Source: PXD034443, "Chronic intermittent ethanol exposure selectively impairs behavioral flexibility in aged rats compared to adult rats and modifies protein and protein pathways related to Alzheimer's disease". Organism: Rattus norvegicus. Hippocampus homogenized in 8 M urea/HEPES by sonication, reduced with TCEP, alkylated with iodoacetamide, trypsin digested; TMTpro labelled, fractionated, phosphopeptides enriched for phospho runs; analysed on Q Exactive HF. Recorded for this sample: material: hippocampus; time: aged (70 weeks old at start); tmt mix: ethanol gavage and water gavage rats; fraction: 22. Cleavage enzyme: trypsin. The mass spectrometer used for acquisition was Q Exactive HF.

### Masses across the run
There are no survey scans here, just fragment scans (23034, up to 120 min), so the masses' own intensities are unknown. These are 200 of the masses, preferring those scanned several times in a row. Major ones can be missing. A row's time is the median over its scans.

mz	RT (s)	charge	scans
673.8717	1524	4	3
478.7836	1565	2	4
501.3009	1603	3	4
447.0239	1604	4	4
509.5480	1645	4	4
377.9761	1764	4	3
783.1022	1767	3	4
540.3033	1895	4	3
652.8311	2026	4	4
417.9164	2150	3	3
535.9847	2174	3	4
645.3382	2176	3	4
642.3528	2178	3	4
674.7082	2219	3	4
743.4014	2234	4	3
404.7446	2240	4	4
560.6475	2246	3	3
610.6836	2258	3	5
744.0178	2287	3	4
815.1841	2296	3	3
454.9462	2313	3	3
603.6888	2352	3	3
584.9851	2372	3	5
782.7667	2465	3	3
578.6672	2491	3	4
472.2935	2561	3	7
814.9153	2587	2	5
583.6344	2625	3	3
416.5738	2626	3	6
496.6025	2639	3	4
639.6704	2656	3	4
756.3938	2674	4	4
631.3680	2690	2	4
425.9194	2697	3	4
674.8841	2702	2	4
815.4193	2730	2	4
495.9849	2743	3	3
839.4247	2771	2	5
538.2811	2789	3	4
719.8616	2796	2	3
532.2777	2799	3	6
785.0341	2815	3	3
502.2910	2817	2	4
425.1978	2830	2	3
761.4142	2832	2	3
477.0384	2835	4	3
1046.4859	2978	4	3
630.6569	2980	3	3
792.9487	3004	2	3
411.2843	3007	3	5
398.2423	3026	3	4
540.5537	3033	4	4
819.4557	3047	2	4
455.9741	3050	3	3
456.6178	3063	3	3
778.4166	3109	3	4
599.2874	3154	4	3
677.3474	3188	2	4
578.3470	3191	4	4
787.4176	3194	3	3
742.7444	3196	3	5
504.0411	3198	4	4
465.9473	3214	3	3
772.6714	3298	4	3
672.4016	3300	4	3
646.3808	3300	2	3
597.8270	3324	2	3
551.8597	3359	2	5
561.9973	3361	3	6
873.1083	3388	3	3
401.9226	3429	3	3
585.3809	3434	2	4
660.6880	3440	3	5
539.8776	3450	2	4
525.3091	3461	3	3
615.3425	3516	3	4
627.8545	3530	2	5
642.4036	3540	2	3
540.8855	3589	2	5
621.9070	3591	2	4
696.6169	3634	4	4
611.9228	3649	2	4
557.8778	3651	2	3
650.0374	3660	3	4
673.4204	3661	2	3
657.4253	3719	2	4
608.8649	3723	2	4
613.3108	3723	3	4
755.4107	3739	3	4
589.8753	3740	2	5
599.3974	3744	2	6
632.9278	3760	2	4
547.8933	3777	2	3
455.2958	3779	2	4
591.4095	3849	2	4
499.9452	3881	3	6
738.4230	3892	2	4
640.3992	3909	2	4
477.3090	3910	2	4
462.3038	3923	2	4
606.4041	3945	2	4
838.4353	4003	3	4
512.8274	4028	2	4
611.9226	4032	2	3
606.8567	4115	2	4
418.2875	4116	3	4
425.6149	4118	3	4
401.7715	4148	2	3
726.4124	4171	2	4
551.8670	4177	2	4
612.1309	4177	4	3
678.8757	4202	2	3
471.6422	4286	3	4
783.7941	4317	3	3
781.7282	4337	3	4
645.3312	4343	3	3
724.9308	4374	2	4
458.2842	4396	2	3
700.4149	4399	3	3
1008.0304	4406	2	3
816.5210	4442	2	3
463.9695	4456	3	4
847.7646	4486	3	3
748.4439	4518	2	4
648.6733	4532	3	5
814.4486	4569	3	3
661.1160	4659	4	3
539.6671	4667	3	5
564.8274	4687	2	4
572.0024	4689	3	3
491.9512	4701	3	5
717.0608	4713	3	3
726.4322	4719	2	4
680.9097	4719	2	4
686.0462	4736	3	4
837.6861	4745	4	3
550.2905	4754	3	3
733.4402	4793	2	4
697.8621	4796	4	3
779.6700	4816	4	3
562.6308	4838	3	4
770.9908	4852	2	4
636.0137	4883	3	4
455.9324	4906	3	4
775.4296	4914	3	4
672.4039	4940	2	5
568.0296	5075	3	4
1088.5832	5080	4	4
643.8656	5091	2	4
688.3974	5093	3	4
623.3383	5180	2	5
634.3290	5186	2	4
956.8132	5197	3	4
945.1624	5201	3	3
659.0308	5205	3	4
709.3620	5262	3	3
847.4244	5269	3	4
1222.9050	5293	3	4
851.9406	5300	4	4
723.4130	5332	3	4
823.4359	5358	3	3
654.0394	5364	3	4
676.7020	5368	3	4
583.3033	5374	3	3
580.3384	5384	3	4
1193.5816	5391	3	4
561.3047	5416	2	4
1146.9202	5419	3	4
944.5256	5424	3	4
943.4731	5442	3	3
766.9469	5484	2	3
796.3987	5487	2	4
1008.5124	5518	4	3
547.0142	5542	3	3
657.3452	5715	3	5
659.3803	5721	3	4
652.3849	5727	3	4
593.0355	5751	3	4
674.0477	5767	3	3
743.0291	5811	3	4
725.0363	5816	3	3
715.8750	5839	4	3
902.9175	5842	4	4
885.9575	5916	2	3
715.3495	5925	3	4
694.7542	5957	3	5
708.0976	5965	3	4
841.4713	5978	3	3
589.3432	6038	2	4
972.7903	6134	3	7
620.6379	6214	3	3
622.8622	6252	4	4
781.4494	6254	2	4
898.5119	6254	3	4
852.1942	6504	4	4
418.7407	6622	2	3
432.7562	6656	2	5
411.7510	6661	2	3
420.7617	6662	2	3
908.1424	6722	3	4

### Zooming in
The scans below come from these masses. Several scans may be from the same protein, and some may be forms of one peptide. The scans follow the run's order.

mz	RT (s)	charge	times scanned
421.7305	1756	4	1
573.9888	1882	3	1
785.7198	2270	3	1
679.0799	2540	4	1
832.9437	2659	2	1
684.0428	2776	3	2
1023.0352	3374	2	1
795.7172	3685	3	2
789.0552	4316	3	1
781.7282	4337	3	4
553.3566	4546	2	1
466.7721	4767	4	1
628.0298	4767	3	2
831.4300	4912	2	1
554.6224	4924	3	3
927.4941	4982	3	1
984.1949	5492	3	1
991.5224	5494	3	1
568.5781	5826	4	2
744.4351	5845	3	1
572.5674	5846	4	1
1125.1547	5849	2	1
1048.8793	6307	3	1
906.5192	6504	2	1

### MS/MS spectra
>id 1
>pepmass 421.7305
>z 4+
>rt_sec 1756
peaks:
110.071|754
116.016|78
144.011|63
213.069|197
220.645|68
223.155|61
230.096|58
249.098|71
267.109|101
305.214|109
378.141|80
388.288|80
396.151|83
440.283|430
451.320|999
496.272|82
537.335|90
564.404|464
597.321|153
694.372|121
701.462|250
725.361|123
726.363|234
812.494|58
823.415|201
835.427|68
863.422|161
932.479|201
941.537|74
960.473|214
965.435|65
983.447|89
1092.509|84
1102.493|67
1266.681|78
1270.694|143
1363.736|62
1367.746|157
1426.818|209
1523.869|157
Marked peaks:
451.320	y_1 +K[+304.2071]
564.404	y_2 +I
701.462	y_3 +H
725.361	b_3 +[+304.2071]-C[+57.0215]PY
983.447	b_5 +EE
812.494	y_4-H2O
941.537	y_5-H2O
965.435	b_5-H2O
1102.493	b_6-H2O
249.098	internal EH-H2O
267.109	internal EH
378.141	internal EEH-H2O
396.151	internal EEH
110.071	immonium H
305.214	cleaved tag
Putative peptide: [+304.2071]-C[+57.0215]PYEEHIK[+304.2071]
Reliability: 99%
Source protein: Albumin (Alb, P02770)

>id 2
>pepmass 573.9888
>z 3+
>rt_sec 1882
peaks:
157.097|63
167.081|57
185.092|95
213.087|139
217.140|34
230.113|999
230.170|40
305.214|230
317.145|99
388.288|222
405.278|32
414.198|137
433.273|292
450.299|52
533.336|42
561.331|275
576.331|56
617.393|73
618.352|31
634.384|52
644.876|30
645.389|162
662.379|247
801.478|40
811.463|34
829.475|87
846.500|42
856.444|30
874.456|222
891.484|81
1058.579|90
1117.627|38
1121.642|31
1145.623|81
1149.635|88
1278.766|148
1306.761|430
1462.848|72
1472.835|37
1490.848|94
Marked peaks:
230.113	y_2 +PN
317.145	y_3 +S
414.198	y_4 +P
846.500	y_5 +K[+304.2071]
1058.579	y_7 +PD
433.273	b_1 +[+304.2071]-Q
561.331	b_2 +Q
662.379	b_3 +T
874.456	b_5 +PD
1306.761	b_6 +K[+304.2071]
1490.848	b_8 +PS
213.087	y_2-NH3
829.475	y_5-NH3
856.444	b_5-H2O
644.876	b_6-H2O 2+
1472.835	b_8-H2O
405.278	a_1
533.336	a_2
634.384	a_3
1278.766	a_6
1462.848	a_8
157.097	internal PS-CO
167.081	internal PS-H2O
185.092	internal PS
617.393	internal K[+304.2071]PS
645.389	internal PDK[+304.2071]
305.214	cleaved tag
Putative peptide: [+304.2071]-QQTPDK[+304.2071]PSPN
Reliability: 99%
Source protein: Cadherin-13 (Cdh13, F1M7X3)

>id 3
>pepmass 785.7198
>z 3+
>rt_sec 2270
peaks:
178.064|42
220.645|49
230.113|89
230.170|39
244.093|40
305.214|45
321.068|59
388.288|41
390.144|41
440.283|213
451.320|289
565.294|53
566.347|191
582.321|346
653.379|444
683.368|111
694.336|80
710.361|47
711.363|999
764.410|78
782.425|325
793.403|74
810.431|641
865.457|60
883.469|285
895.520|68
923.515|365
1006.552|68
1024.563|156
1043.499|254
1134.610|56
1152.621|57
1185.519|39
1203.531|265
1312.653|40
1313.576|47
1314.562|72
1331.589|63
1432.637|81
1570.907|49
Marked peaks:
451.320	y_1 +K[+304.2071]
566.347	y_2 +D
653.379	y_3 +S
782.425	y_4 +E
883.469	y_5 +T
1043.499	y_6 +C[+57.0215]
1203.531	y_7 +C[+57.0215]
1331.589	y_8 +Q
1432.637	y_9 +T
582.321	b_2 +[+304.2071]-YN
711.363	b_3 +E
810.431	b_4 +V
923.515	b_5 +L
1024.563	b_6 +T
1152.621	b_7 +Q
1312.653	b_8 +C[+57.0215]
764.410	y_4-H2O
865.457	y_5-H2O
1185.519	y_7-H2O
1313.576	y_8-H2O
1314.562	y_8-NH3
565.294	b_2-NH3
694.336	b_3-NH3
793.403	b_4-NH3
1006.552	b_6-H2O
1134.610	b_7-H2O
440.283	a_1
683.368	a_3
895.520	a_5
230.113	internal TQ
244.093	internal NE
321.068	internal C[+57.0215]C[+57.0215]
390.144	internal TQC[+57.0215]
305.214	cleaved tag
Putative peptide: [+304.2071]-YNEVLTQC[+57.0215]C[+57.0215]TESDK[+304.2071]
Reliability: 99%
Source protein: Albumin (Alb, P02770)

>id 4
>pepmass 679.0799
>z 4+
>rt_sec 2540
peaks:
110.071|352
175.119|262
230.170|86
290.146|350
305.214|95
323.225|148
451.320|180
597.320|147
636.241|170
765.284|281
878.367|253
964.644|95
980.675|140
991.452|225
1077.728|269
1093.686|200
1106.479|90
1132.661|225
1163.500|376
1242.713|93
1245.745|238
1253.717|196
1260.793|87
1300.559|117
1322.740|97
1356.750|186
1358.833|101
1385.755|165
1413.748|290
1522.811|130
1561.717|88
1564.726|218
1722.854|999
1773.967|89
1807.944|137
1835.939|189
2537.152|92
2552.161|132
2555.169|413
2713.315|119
Marked peaks:
175.119	y_1 +R
290.146	y_2 +D
636.241	y_5 +C[+57.0215]AD
765.284	y_6 +E
878.367	y_7 +L
991.452	y_8 +L
1106.479	y_9 +D
1163.500	y_10 +G
1300.559	y_11 +H
964.644	b_3 +[+304.2071]-INK[+304.2071]
1093.686	b_4 +E
1253.717	b_5 +C[+57.0215]
1413.748	b_6 +C[+57.0215]
1722.854	b_9 +HGD
1835.939	b_10 +L
1385.755	a_6
1807.944	a_10
2713.315	parent
110.071	immonium H
305.214	cleaved tag
Putative peptide: [+304.2071]-INK[+304.2071]EC[+57.0215]C[+57.0215]HGDLLEC[+57.0215]ADDR
Reliability: 99%
Source protein: Albumin (Alb, P02770)

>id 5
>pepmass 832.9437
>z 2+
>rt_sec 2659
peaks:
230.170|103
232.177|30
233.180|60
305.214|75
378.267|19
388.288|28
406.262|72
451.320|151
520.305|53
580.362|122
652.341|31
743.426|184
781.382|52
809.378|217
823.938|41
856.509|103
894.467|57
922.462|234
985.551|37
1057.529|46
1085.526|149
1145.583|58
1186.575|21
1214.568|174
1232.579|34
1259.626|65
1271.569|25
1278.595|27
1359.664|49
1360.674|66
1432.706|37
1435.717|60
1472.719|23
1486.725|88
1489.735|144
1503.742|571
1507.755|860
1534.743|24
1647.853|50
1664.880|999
Marked peaks:
451.320	y_1 +K[+304.2071]
580.362	y_2 +E
743.426	y_3 +Y
856.509	y_4 +L
985.551	y_5 +E
1145.583	y_6 +C[+57.0215]
1259.626	y_7 +N
406.262	b_1 +[+304.2071]-T
520.305	b_2 +N
809.378	b_4 +C[+57.0215]E
922.462	b_5 +L
1085.526	b_6 +Y
1214.568	b_7 +E
378.267	a_1
652.341	a_3
781.382	a_4
894.467	a_5
1057.529	a_6
1186.575	a_7
823.938	parent-H2O 2+
1664.880	parent
305.214	cleaved tag
Putative peptide: [+304.2071]-TNC[+57.0215]ELYEK[+304.2071]
Reliability: 99%
Source protein: Albumin (Alb, P02770)

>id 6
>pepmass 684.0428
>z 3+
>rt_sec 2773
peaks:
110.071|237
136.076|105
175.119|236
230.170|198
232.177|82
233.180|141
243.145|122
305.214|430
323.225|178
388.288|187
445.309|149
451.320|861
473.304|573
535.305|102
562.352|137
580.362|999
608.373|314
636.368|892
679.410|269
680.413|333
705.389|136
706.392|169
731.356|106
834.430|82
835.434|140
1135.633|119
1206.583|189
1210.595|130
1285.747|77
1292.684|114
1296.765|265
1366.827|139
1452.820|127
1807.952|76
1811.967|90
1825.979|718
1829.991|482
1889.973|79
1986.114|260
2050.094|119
Marked peaks:
175.119	y_1 +R
535.305	b_2 +[+304.2071]-TE
1452.820	b_7
136.076	immonium Y
305.214	cleaved tag
Putative peptide: [+304.2071]-TELNK[+304.2071]EEM[+15.9949]YIR
Reliability: 90%
Source protein: Dedicator of cytokinesis protein 4 (Dock4, A0A8I5ZNR8)

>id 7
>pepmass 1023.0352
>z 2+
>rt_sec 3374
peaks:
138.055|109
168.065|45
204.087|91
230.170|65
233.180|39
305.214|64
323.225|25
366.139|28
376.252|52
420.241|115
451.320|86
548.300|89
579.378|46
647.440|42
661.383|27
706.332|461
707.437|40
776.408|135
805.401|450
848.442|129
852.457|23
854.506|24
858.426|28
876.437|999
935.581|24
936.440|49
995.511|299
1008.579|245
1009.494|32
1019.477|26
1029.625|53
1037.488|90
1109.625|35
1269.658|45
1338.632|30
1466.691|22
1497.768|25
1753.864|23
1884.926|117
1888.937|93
Marked peaks:
451.320	y_1 +K[+304.2071]
579.378	y_2 +Q
707.437	y_3 +Q
854.506	y_4 +F
1008.579	y_6 +PG
1109.625	y_7 +T
1269.658	y_8 +C[+57.0215]
1497.768	y_10 +LD
376.252	b_1 +[+304.2071]-A
548.300	b_3 +GD
661.383	b_4 +L
776.408	b_5 +D
936.440	b_6 +C[+57.0215]
1037.488	b_7 +T
1338.632	b_10 +PGF
1466.691	b_11 +Q
1019.477	b_7-H2O
1009.494	a_7
305.214	cleaved tag
Putative peptide: [+304.2071]-AGDLDC[+57.0215]TPGFQQK[+304.2071]
Reliability: 99%
Source protein: Cadherin-13 (Cdh13, F1M7X3)

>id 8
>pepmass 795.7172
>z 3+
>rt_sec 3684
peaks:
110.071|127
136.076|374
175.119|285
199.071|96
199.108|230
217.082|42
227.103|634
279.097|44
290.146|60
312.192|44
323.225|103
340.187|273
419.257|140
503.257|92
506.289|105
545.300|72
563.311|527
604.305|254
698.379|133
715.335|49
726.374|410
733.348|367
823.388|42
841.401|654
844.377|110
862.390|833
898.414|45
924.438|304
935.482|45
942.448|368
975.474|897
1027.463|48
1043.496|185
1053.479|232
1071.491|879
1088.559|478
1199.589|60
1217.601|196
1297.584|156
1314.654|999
Marked peaks:
175.119	y_1 +R
290.146	y_2 +D
503.257	y_4 +NV
604.305	y_5 +T
733.348	y_6 +E
862.390	y_7 +E
975.474	y_8 +I
1088.559	y_9 +I
1217.601	y_10 +E
1314.654	y_11 +P
419.257	b_1 +[+304.2071]-N
506.289	b_2 +S
563.311	b_3 +G
726.374	b_4 +Y
841.401	b_5 +D
942.448	b_6 +T
1071.491	b_7 +E
1297.584	b_9 +PE
715.335	y_6-H2O
844.377	y_7-H2O
1199.589	y_10-H2O
545.300	b_3-H2O
823.388	b_5-H2O
924.438	b_6-H2O
1053.479	b_7-H2O
698.379	a_4
1043.496	a_7
199.071	internal DT-H2O
199.108	internal EP-CO
217.082	internal DT
227.103	internal EP
279.097	internal YD
340.187	internal PEI
136.076	immonium Y
Putative peptide: [+304.2071]-NSGYDTEPEIIEETNVDR
Reliability: 99%
Source protein: RIKEN cDNA D430041D05 gene like (G2, A0A8I6GJS5)

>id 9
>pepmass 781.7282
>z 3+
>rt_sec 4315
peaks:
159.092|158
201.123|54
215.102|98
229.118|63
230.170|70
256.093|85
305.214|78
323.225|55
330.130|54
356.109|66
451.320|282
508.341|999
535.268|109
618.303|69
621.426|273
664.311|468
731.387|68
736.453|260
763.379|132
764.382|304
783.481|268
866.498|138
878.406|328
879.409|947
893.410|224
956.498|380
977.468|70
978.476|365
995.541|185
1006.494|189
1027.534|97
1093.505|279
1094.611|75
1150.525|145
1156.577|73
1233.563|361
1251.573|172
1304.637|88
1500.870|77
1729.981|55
Marked peaks:
451.320	y_1 +K[+304.2071]
508.341	y_2 +G
621.426	y_3 +L
736.453	y_4 +D
535.268	b_2 +[+304.2071]-DD
664.311	b_3 +E
763.379	b_4 +V
878.406	b_5 +D
977.468	b_6 +V
330.130	internal DVD
305.214	cleaved tag
Putative peptide: [+304.2071]-DDEVDVDGTVEEDLGK[+304.2071]
Reliability: 99%
Source protein: Endoplasmin (Hsp90b1, Q66HD0)

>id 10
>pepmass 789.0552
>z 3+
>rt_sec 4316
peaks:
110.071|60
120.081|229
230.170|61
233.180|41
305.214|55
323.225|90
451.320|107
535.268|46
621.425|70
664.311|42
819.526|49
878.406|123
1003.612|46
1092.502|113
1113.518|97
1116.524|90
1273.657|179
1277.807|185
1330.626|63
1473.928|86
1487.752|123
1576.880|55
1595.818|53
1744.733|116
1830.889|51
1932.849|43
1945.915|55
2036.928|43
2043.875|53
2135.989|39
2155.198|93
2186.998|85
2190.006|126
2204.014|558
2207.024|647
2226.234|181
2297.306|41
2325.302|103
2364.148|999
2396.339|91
Marked peaks:
451.320	y_1 +K[+304.2071]
621.425	y_3 +LG
1273.657	y_9
1487.752	y_11 +VD
1830.889	y_14 +EVD
1945.915	y_15 +D
535.268	b_2 +[+304.2071]-DD
664.311	b_3 +E
878.406	b_5 +VD
1092.502	b_7 +VD
1744.733	b_13
305.214	cleaved tag
Putative peptide: [+304.2071]-DDEVDVDGTVEEDLGK[+304.2071] with a sodium ion in place of a proton (+21.982 Da) (unlocalised)
Reliability: 40%
Source protein: Endoplasmin (Hsp90b1, Q66HD0), if the peptide is right

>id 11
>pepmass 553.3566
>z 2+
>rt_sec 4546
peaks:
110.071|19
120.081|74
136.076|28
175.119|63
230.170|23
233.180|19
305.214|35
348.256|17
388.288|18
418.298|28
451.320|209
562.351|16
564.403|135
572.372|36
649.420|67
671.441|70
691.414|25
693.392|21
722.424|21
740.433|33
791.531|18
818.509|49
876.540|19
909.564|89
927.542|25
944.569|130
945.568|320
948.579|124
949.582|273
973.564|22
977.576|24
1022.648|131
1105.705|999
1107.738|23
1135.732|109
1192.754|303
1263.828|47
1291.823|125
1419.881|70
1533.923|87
Marked peaks:
175.119	y_1 +R
572.372	b_3 +[+304.2071]-GPL
671.441	b_4 +V
818.509	b_5 +F
1105.705	parent
120.081	immonium F
305.214	cleaved tag
Putative peptide: [+304.2071]-GPLVFLR
Reliability: 90%
Source protein: Ribosome-releasing factor 2, mitochondrial (Gfm2, Q5BJP6)

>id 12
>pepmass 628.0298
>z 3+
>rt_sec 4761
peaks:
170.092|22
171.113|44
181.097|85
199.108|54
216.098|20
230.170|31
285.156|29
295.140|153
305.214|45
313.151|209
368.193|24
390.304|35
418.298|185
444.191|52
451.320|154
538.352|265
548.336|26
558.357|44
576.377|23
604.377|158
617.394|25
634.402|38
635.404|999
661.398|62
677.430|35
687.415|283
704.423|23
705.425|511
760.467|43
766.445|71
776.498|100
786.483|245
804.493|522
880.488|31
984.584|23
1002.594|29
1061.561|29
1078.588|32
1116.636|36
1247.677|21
Marked peaks:
451.320	y_1 +K[+304.2071]
538.352	y_2 +S
635.404	y_3 +P
766.445	y_4 +M
880.488	y_5 +N
1078.588	y_7 +PT
418.298	b_1 +[+304.2071]-L
604.377	b_2 +W
705.425	b_3 +T
804.493	b_4 +V
1002.594	b_6 +PT
1116.636	b_7 +N
1247.677	b_8 +M
617.394	y_3-H2O
1061.561	y_7-NH3
687.415	b_3-H2O
786.483	b_4-H2O
984.584	b_6-H2O
390.304	a_1
576.377	a_2
677.430	a_3
776.498	a_4
171.113	internal PT-CO
181.097	internal PT-H2O
199.108	internal PT
216.098	internal TN
295.140	internal PTN-H2O
313.151	internal PTN
444.191	internal PTNM
305.214	cleaved tag
Putative peptide: [+304.2071]-LWTVPTNMPSK[+304.2071]
Reliability: 99%
Source protein: Oligodendrocyte-myelin glycoprotein (Omg, F7EYB9)

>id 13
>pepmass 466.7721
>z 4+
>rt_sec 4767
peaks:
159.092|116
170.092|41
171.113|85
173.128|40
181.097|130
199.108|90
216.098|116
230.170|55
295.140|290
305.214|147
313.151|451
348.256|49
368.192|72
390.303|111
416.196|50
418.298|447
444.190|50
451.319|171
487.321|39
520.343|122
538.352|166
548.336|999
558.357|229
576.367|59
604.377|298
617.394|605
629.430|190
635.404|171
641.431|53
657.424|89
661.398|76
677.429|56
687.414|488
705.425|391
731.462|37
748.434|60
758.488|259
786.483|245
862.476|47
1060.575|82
Marked peaks: -
Putative peptide: unassigned

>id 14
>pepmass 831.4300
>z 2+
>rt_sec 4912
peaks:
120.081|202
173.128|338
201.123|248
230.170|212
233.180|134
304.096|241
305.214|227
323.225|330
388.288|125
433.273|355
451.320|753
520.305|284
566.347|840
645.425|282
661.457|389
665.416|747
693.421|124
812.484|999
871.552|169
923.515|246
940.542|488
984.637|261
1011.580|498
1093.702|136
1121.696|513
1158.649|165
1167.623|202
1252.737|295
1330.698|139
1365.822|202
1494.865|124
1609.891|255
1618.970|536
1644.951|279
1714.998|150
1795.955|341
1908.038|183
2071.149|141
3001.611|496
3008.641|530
Marked peaks:
451.320	y_1 +K[+304.2071]
566.347	y_2 +D
665.416	y_3 +V
812.484	y_4 +F
940.542	y_5 +Q
1011.580	y_6 +A
1158.649	y_7 +F
1330.698	y_9 +GD
201.123	b_2 +TV
923.515	y_5-NH3
173.128	a_2
304.096	internal MGD
120.081	immonium F
305.214	cleaved tag
Putative peptide: TVMGDFAQFVDK[+304.2071]
Reliability: 99%
Source protein: Albumin (Alb, P02770)

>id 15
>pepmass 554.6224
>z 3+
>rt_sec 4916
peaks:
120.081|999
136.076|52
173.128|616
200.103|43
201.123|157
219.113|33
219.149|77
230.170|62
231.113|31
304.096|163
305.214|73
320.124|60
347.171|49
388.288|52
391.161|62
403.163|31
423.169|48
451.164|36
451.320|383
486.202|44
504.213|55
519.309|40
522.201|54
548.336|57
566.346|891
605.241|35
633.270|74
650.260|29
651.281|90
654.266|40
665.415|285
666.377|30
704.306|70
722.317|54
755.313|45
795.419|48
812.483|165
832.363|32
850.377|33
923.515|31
Same neutral mass as scan 14, in a different charge state and at about the same time. Shared peaks include scan 14's b_2, y_1, y_2, y_3 and y_4.
Marked peaks:
451.320	y_1 +K[+304.2071]
566.346	y_2 +D
665.415	y_3 +V
812.483	y_4 +F
201.123	b_2 +TV
504.213	b_5 +MGD
651.281	b_6 +F
722.317	b_7 +A
850.377	b_8 +Q
548.336	y_2-H2O
923.515	y_5-NH3
486.202	b_5-H2O
633.270	b_6-H2O
704.306	b_7-H2O
832.363	b_8-H2O
173.128	a_2
200.103	internal AQ
219.113	internal FA
304.096	internal MGD
320.124	internal GDF
347.171	internal FAQ
391.161	internal GDFA
403.163	internal VMGD
451.164	internal MGDF
120.081	immonium F
305.214	cleaved tag
Putative peptide: TVMGDFAQFVDK[+304.2071]
Reliability: 99%
Source protein: Albumin (Alb, P02770)

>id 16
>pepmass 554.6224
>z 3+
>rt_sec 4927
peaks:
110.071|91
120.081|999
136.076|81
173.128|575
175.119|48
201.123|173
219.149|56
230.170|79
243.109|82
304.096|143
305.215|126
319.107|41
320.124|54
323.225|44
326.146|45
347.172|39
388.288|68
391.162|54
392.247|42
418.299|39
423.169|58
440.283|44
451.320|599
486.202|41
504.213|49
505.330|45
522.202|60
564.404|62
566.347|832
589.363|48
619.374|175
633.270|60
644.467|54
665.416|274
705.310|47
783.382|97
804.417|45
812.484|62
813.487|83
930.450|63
Same precursor as scan 15 and at about the same time. The peaks in common include scan 15's b_2, b_5, y_1, y_2, y_3 and y_4.
Marked peaks:
451.320	y_1 +K[+304.2071]
566.347	y_2 +D
665.416	y_3 +V
812.484	y_4 +F
201.123	b_2 +TV
504.213	b_5 +MGD
486.202	b_5-H2O
633.270	b_6-H2O
173.128	a_2
304.096	internal MGD
320.124	internal GDF
347.172	internal FAQ
391.162	internal GDFA
120.081	immonium F
305.215	cleaved tag
Putative peptide: TVMGDFAQFVDK[+304.2071]
Reliability: 99%
Source protein: Albumin (Alb, P02770)

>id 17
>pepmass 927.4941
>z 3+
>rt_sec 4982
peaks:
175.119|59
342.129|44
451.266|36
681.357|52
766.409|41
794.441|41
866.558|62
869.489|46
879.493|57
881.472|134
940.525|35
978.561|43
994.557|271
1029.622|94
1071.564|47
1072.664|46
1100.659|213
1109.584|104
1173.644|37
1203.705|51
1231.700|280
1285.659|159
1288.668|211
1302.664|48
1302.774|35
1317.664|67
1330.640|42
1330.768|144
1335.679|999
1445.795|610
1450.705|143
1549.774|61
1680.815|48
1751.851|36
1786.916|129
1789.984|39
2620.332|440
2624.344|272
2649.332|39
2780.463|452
Marked peaks:
175.119	y_1 +R
451.266	y_3 +LY
681.357	y_5 +TE
794.441	y_6 +I
881.472	y_7 +S
994.557	y_8 +I
1109.584	y_9 +D
1335.679	y_11 +PE
1450.705	y_12 +D
1549.774	y_13 +V
1680.815	y_14 +M
1751.851	y_15 +A
866.558	b_2 +[+304.2071]-K[+304.2071]E
1029.622	b_3 +Y
1100.659	b_4 +A
1231.700	b_5 +M
1330.768	b_6 +V
1445.795	b_7 +D
1786.916	b_10 +PED
1317.664	y_11-H2O
1072.664	a_4
1203.705	a_5
1302.774	a_6
2780.463	parent
342.129	internal DPE
Putative peptide: [+304.2071]-K[+304.2071]EYAMVDPEDISITELYR
Reliability: 99%
Source protein: Dedicator of cytokinesis protein 4 (Dock4, A0A8I5ZNR8)
Probable co-eluting peptide: [+304.2071]-C[+57.0215]STLLVVGDNSPAVEAVVEC[+57.0215]NSR (3+), giving b_4 766.409, b_5 879.493, b_6 978.561, y_12 1330.640

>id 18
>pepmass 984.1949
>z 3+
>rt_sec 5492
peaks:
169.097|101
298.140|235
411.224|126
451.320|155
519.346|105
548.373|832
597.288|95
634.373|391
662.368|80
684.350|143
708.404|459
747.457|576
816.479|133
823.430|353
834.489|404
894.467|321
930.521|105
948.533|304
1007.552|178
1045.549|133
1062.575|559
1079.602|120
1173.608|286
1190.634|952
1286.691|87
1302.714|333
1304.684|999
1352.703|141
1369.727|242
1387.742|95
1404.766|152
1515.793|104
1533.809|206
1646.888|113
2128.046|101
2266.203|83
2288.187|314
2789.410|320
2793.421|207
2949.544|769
Marked peaks:
451.320	y_1 +K[+304.2071]
548.373	y_2 +P
708.404	y_3 +C[+57.0215]
823.430	y_4 +D
894.467	y_5 +A
1007.552	y_6 +L
1304.684	y_9 +PAE
519.346	b_2 +[+304.2071]-TL
634.373	b_3 +D
747.457	b_4 +L
834.489	b_5 +S
948.533	b_6 +N
1062.575	b_7 +N
1190.634	b_8 +Q
1404.766	b_10 +LT
1533.809	b_11 +E
1646.888	b_12 +I
816.479	b_5-H2O
930.521	b_6-H2O
1045.549	b_7-NH3
1173.608	b_8-NH3
1286.691	b_9-NH3
1387.742	b_10-NH3
1515.793	b_11-H2O
169.097	internal PA
298.140	internal PAE
411.224	internal EIPA
597.288	internal PAELAD
Putative peptide: [+304.2071]-TLDLSNNQLTEIPAELADC[+57.0215]PK[+304.2071]
Reliability: 99%
Source protein: Leucine rich repeat containing 47 (Lrrc47, F1LT49)

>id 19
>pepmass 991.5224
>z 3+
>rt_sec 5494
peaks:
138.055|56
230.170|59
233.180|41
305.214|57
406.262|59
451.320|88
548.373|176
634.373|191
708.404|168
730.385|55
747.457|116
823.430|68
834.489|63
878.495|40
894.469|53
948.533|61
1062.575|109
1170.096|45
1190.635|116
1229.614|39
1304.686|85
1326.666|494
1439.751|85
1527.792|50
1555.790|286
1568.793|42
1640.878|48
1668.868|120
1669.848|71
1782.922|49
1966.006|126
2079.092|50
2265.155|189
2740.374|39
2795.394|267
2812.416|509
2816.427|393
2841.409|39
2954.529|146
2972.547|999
Relative to scan 18, this peptide measures about 21.98 Da heavier. Recurring here: that scan's b_7, b_8, y_1, y_2, y_3, y_4, y_5 and y_9. Moved by the same mass: that scan's b_11 to 1555.790, b_12 to 1668.868.
Marked peaks:
451.320	y_1 +K[+304.2071]
548.373	y_2 +P
708.404	y_3 +C[+57.0215]
823.430	y_4 +D
894.469	y_5 +A
1304.686	y_9
1568.793	y_11 +E[+21.9819]I
1669.848	y_12 +T
1782.922	y_13 +L
1170.096	y_18 2+
406.262	b_1 +[+304.2071]-T
634.373	b_3 +LD
747.457	b_4 +L
834.489	b_5 +S
948.533	b_6 +N
1062.575	b_7 +N
1190.635	b_8 +Q
1555.790	b_11 +LTE[+21.9819]
1668.868	b_12 +I
1966.006	b_15 +PAE
2079.092	b_16 +L
2265.155	b_18 +AD
1527.792	a_11
1640.878	a_12
2972.547	parent
305.214	cleaved tag
Putative peptide: [+304.2071]-TLDLSNNQLTEIPAELADC[+57.0215]PK[+304.2071] and a sodium ion in place of a proton (+21.982 Da), position not fixed by the fragments
Reliability: 90%
Source protein: Leucine rich repeat containing 47 (Lrrc47, F1LT49)

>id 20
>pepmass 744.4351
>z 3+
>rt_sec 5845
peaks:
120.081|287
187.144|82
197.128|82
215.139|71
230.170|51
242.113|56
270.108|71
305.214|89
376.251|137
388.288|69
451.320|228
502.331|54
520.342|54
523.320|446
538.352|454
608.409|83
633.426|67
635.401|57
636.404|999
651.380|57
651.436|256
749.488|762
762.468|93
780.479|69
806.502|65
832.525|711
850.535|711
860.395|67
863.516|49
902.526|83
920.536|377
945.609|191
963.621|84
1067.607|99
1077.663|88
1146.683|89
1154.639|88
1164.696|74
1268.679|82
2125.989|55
Marked peaks:
451.320	y_1 +K[+304.2071]
538.352	y_2 +S
651.436	y_3 +L
780.479	y_4 +E
863.516	y_5 +T[-18.0106]
920.536	y_6 +G
1067.607	y_7 +F
1154.639	y_8 +S
1268.679	y_9 +N
376.251	b_1 +[+304.2071]-A
523.320	b_2 +F
636.404	b_3 +I
749.488	b_4 +I
850.535	b_5 +T
963.621	b_6 +I
1077.663	b_7 +N
1164.696	b_8 +S
520.342	y_2-H2O
633.426	y_3-H2O
762.468	y_4-H2O
902.526	y_6-H2O
832.525	b_5-H2O
945.609	b_6-H2O
1146.683	b_8-H2O
608.409	a_3
187.144	internal IT-CO
197.128	internal IT-H2O
215.139	internal IT
270.108	internal GT[-18.0106]E
120.081	immonium F
305.214	cleaved tag
Putative peptide: [+304.2071]-AFIITINSFGT[-18.0106]ELSK[+304.2071]
Reliability: 85%
Source protein: ATPase H+ transporting V0 subunit D1 (Atp6v0d1, F7FFW7)

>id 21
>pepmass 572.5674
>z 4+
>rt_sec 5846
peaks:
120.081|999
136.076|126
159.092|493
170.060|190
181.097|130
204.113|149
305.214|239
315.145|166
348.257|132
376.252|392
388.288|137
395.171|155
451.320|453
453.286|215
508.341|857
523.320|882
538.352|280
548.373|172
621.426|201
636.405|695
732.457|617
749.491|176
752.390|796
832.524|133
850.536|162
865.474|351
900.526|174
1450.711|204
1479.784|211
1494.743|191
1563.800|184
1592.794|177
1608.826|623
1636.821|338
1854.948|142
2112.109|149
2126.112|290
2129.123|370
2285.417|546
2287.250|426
Relative to scan 20, the neutral mass is about 55.96 Da heavier. Recurring here: that scan's b_1, b_2, b_3, b_4, b_5, y_1 and y_2.
Marked peaks:
451.320	y_1 +K[+304.2071]
538.352	y_2 +S
376.252	b_1 +[+304.2071]-A
523.320	b_2 +F
636.405	b_3 +I
749.491	b_4 +I
850.536	b_5 +T
1636.821	b_12
832.524	b_5-H2O
348.257	a_1
1608.826	a_12
2287.250	parent
120.081	immonium F
305.214	cleaved tag
Putative peptide: [+304.2071]-AFIITINSFGTELSK[+304.2071], carrying a calcium ion in place of two protons (+37.947 Da) at an undetermined site
Reliability: 90%
Source protein: ATPase H+ transporting V0 subunit D1 (Atp6v0d1, F7FFW7)

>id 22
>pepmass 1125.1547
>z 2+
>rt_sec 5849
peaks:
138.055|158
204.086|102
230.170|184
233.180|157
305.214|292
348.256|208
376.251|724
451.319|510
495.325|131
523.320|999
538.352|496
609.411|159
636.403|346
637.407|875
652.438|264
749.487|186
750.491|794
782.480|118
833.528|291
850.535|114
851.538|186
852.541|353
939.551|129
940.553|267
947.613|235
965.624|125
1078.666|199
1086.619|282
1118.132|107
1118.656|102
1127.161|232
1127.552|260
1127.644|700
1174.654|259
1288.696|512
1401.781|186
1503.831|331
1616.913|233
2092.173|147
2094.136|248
Against scan 20, the neutral mass is about 18.01 Da heavier. The peaks in common include that scan's b_1, b_2, b_3, b_4, b_5, y_1 and y_2.
Marked peaks:
451.319	y_1 +K[+304.2071]
538.352	y_2 +S
376.251	b_1 +[+304.2071]-A
523.320	b_2 +F
636.403	b_3 +I
749.487	b_4 +I
850.535	b_5 +T
348.256	a_1
495.325	a_2
305.214	cleaved tag
Putative peptide: [+304.2071]-AFIITINSFGTELSK[+304.2071]
Reliability: 99%
Source protein: ATPase H+ transporting V0 subunit D1 (Atp6v0d1, F7FFW7)

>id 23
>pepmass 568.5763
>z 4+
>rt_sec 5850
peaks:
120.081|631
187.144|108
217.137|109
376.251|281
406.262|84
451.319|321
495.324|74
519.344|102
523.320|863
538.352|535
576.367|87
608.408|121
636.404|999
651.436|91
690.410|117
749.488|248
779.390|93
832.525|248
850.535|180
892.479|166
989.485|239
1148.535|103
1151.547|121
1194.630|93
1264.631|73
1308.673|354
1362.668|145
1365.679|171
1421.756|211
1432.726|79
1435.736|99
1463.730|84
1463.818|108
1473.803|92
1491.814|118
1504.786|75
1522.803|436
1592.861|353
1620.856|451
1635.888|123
Compared with scan 22, this peptide measures about 21.98 Da heavier. Recurring here: scan 22's b_1, b_2, b_3, b_4, b_5, y_1 and y_2.
Marked peaks:
451.319	y_1 +K[+304.2071]
538.352	y_2 +S
651.436	y_3 +L
1194.630	y_8
1308.673	y_9 +N
1421.756	y_10 +I
1522.803	y_11 +T
1635.888	y_12 +I
376.251	b_1 +[+304.2071]-A
523.320	b_2 +F
636.404	b_3 +I
749.488	b_4 +I
850.535	b_5 +T
1620.856	b_12
1504.786	y_11-H2O
832.525	b_5-H2O
495.324	a_2
608.408	a_3
1592.861	a_12
120.081	immonium F
Putative peptide: [+304.2071]-AFIITINSFGTELSK[+304.2071] with a sodium ion in place of a proton (+21.982 Da); the site is not settled
Reliability: 90%
Source protein: ATPase H+ transporting V0 subunit D1 (Atp6v0d1, F7FFW7)

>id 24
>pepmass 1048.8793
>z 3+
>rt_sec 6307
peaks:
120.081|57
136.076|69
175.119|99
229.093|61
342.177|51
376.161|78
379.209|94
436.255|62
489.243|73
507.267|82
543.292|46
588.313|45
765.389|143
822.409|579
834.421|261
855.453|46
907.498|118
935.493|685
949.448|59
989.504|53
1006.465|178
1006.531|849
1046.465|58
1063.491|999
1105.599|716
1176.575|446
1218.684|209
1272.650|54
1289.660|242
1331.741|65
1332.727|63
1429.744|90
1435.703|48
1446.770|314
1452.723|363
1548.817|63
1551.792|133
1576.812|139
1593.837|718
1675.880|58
Marked peaks:
175.119	y_1 +R
379.209	y_3 +GF
507.267	y_4 +Q
834.421	y_7 +NNV
949.448	y_8 +D
1006.465	y_9 +G
1063.491	y_10 +G
1176.575	y_11 +I
1289.660	y_12 +L
1452.723	y_13 +Y
1551.792	y_14 +V
436.255	b_1 +[+304.2071]-M
765.389	b_4 +SNQ
822.409	b_5 +G
935.493	b_6 +I
1006.531	b_7 +A
1105.599	b_8 +V
1218.684	b_9 +L
1332.727	b_10 +N
1446.770	b_11 +N
1593.837	b_12 +F
1046.465	y_10-NH3
1435.703	y_13-NH3
989.504	b_7-NH3
1429.744	b_11-NH3
1576.812	b_12-NH3
1675.880	b_13-NH3
907.498	a_6
229.093	internal NN
342.177	internal LNN
376.161	internal NNF
489.243	internal LNNF
120.081	immonium F
136.076	immonium Y
Putative peptide: [+304.2071]-MSNQGIAVLNNFVYLIGGDNNVQGFR
Reliability: 99%
Source protein: Kelch-like protein 22 (Klhl22, D3ZZC3)

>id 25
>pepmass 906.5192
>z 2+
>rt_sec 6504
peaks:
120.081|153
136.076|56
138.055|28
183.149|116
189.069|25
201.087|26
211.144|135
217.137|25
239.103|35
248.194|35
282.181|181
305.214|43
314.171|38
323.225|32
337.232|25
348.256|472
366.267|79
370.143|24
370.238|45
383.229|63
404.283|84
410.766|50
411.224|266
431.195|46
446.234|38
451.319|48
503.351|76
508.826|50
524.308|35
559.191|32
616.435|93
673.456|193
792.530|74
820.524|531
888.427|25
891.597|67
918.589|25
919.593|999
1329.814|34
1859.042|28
Marked peaks:
239.103	y_2 +GY
370.143	y_3 +M
404.283	b_1 +[+304.2071]-V
503.351	b_2 +V
616.435	b_3 +L
673.456	b_4 +G
820.524	b_5 +F
919.593	b_6 +V
1329.814	b_10
792.530	a_5
891.597	a_6
183.149	internal PL-CO
189.069	internal MG
201.087	internal AE
211.144	internal PL
282.181	internal PLA
314.171	internal LAE
411.224	internal PLAE
431.195	internal EIMG
524.308	internal PLAEI
120.081	immonium F
136.076	immonium Y
305.214	cleaved tag
Putative peptide: [+304.2071]-VVLGFVPLAEIMGY
Reliability: 99%
Source protein: Ribosome-releasing factor 2, mitochondrial (Gfm2, Q5BJP6)

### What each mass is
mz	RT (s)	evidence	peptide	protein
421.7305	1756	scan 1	[+304.2071]-C[+57.0215]PYEEHIK[+304.2071]	Alb
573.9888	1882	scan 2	[+304.2071]-QQTPDK[+304.2071]PSPN	Cdh13
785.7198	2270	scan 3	[+304.2071]-YNEVLTQC[+57.0215]C[+57.0215]TESDK[+304.2071]	Alb
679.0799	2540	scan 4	[+304.2071]-INK[+304.2071]EC[+57.0215]C[+57.0215]HGDLLEC[+57.0215]ADDR	Alb
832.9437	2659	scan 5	[+304.2071]-TNC[+57.0215]ELYEK[+304.2071]	Alb
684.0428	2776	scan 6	[+304.2071]-TELNK[+304.2071]EEM[+15.9949]YIR	Dock4
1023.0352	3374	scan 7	[+304.2071]-AGDLDC[+57.0215]TPGFQQK[+304.2071]	Cdh13
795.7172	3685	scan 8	[+304.2071]-NSGYDTEPEIIEETNVDR	RIKEN cDNA D430041D05 gene like (A0A8I6GJS5)
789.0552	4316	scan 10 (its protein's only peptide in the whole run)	[+304.2071]-DDEVDVDGTVEEDLGK[+304.2071] with a sodium ion in place of a proton (+21.982 Da) (unlocalised) (only a guess)	Hsp90b1, if the peptide is right (rests on one peptide)
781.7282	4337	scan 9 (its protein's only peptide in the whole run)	[+304.2071]-DDEVDVDGTVEEDLGK[+304.2071]	Hsp90b1 (rests on one peptide)
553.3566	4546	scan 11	[+304.2071]-GPLVFLR	Gfm2
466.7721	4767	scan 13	no label	-
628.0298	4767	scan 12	[+304.2071]-LWTVPTNMPSK[+304.2071]	Omg
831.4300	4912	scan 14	TVMGDFAQFVDK[+304.2071]	Alb
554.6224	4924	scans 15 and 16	TVMGDFAQFVDK[+304.2071]	Alb
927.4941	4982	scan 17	[+304.2071]-K[+304.2071]EYAMVDPEDISITELYR	Dock4
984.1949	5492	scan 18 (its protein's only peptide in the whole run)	[+304.2071]-TLDLSNNQLTEIPAELADC[+57.0215]PK[+304.2071]	Lrrc47 (rests on one peptide)
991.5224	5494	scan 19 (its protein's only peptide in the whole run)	[+304.2071]-TLDLSNNQLTEIPAELADC[+57.0215]PK[+304.2071] + a sodium ion in place of a proton (+21.982 Da) (site open)	Lrrc47 (rests on one peptide)
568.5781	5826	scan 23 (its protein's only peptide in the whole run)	[+304.2071]-AFIITINSFGTELSK[+304.2071] with a sodium ion in place of a proton (+21.982 Da); the site is not settled	Atp6v0d1 (rests on one peptide)
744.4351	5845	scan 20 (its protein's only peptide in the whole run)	[+304.2071]-AFIITINSFGT[-18.0106]ELSK[+304.2071]	Atp6v0d1 (rests on one peptide)
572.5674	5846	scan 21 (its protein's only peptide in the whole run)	[+304.2071]-AFIITINSFGTELSK[+304.2071] with a calcium ion in place of two protons (+37.947 Da); the site is not settled	Atp6v0d1 (rests on one peptide)
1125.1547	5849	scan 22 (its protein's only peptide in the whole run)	[+304.2071]-AFIITINSFGTELSK[+304.2071]	Atp6v0d1 (rests on one peptide)
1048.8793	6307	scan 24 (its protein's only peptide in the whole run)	[+304.2071]-MSNQGIAVLNNFVYLIGGDNNVQGFR	Klhl22 (rests on one peptide)
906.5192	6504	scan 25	[+304.2071]-VVLGFVPLAEIMGY	Gfm2

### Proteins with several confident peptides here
- Scans 1, 3, 4, 5, 14, 15 and 16: 5 peptides of Albumin (Alb, P02770). These scans cover residues 58-65, 185-198, 265-281, 414-421 and 570-581 of its 608 residues.
- Scans 2 and 7: 2 peptides of Cadherin-13 (Cdh13, F1M7X3). These scans cover residues 52-64 and 318-327 of its 744 residues.
- Scans 6 and 17: 2 peptides of Dedicator of cytokinesis protein 4 (Dock4, A0A8I5ZNR8). These scans cover residues 165-182 and 1200-1210 of its 1978 residues.
- Scans 11 and 25: 2 peptides of Ribosome-releasing factor 2, mitochondrial (Gfm2, Q5BJP6). These scans cover residues 381-387 and 723-736 of its 779 residues.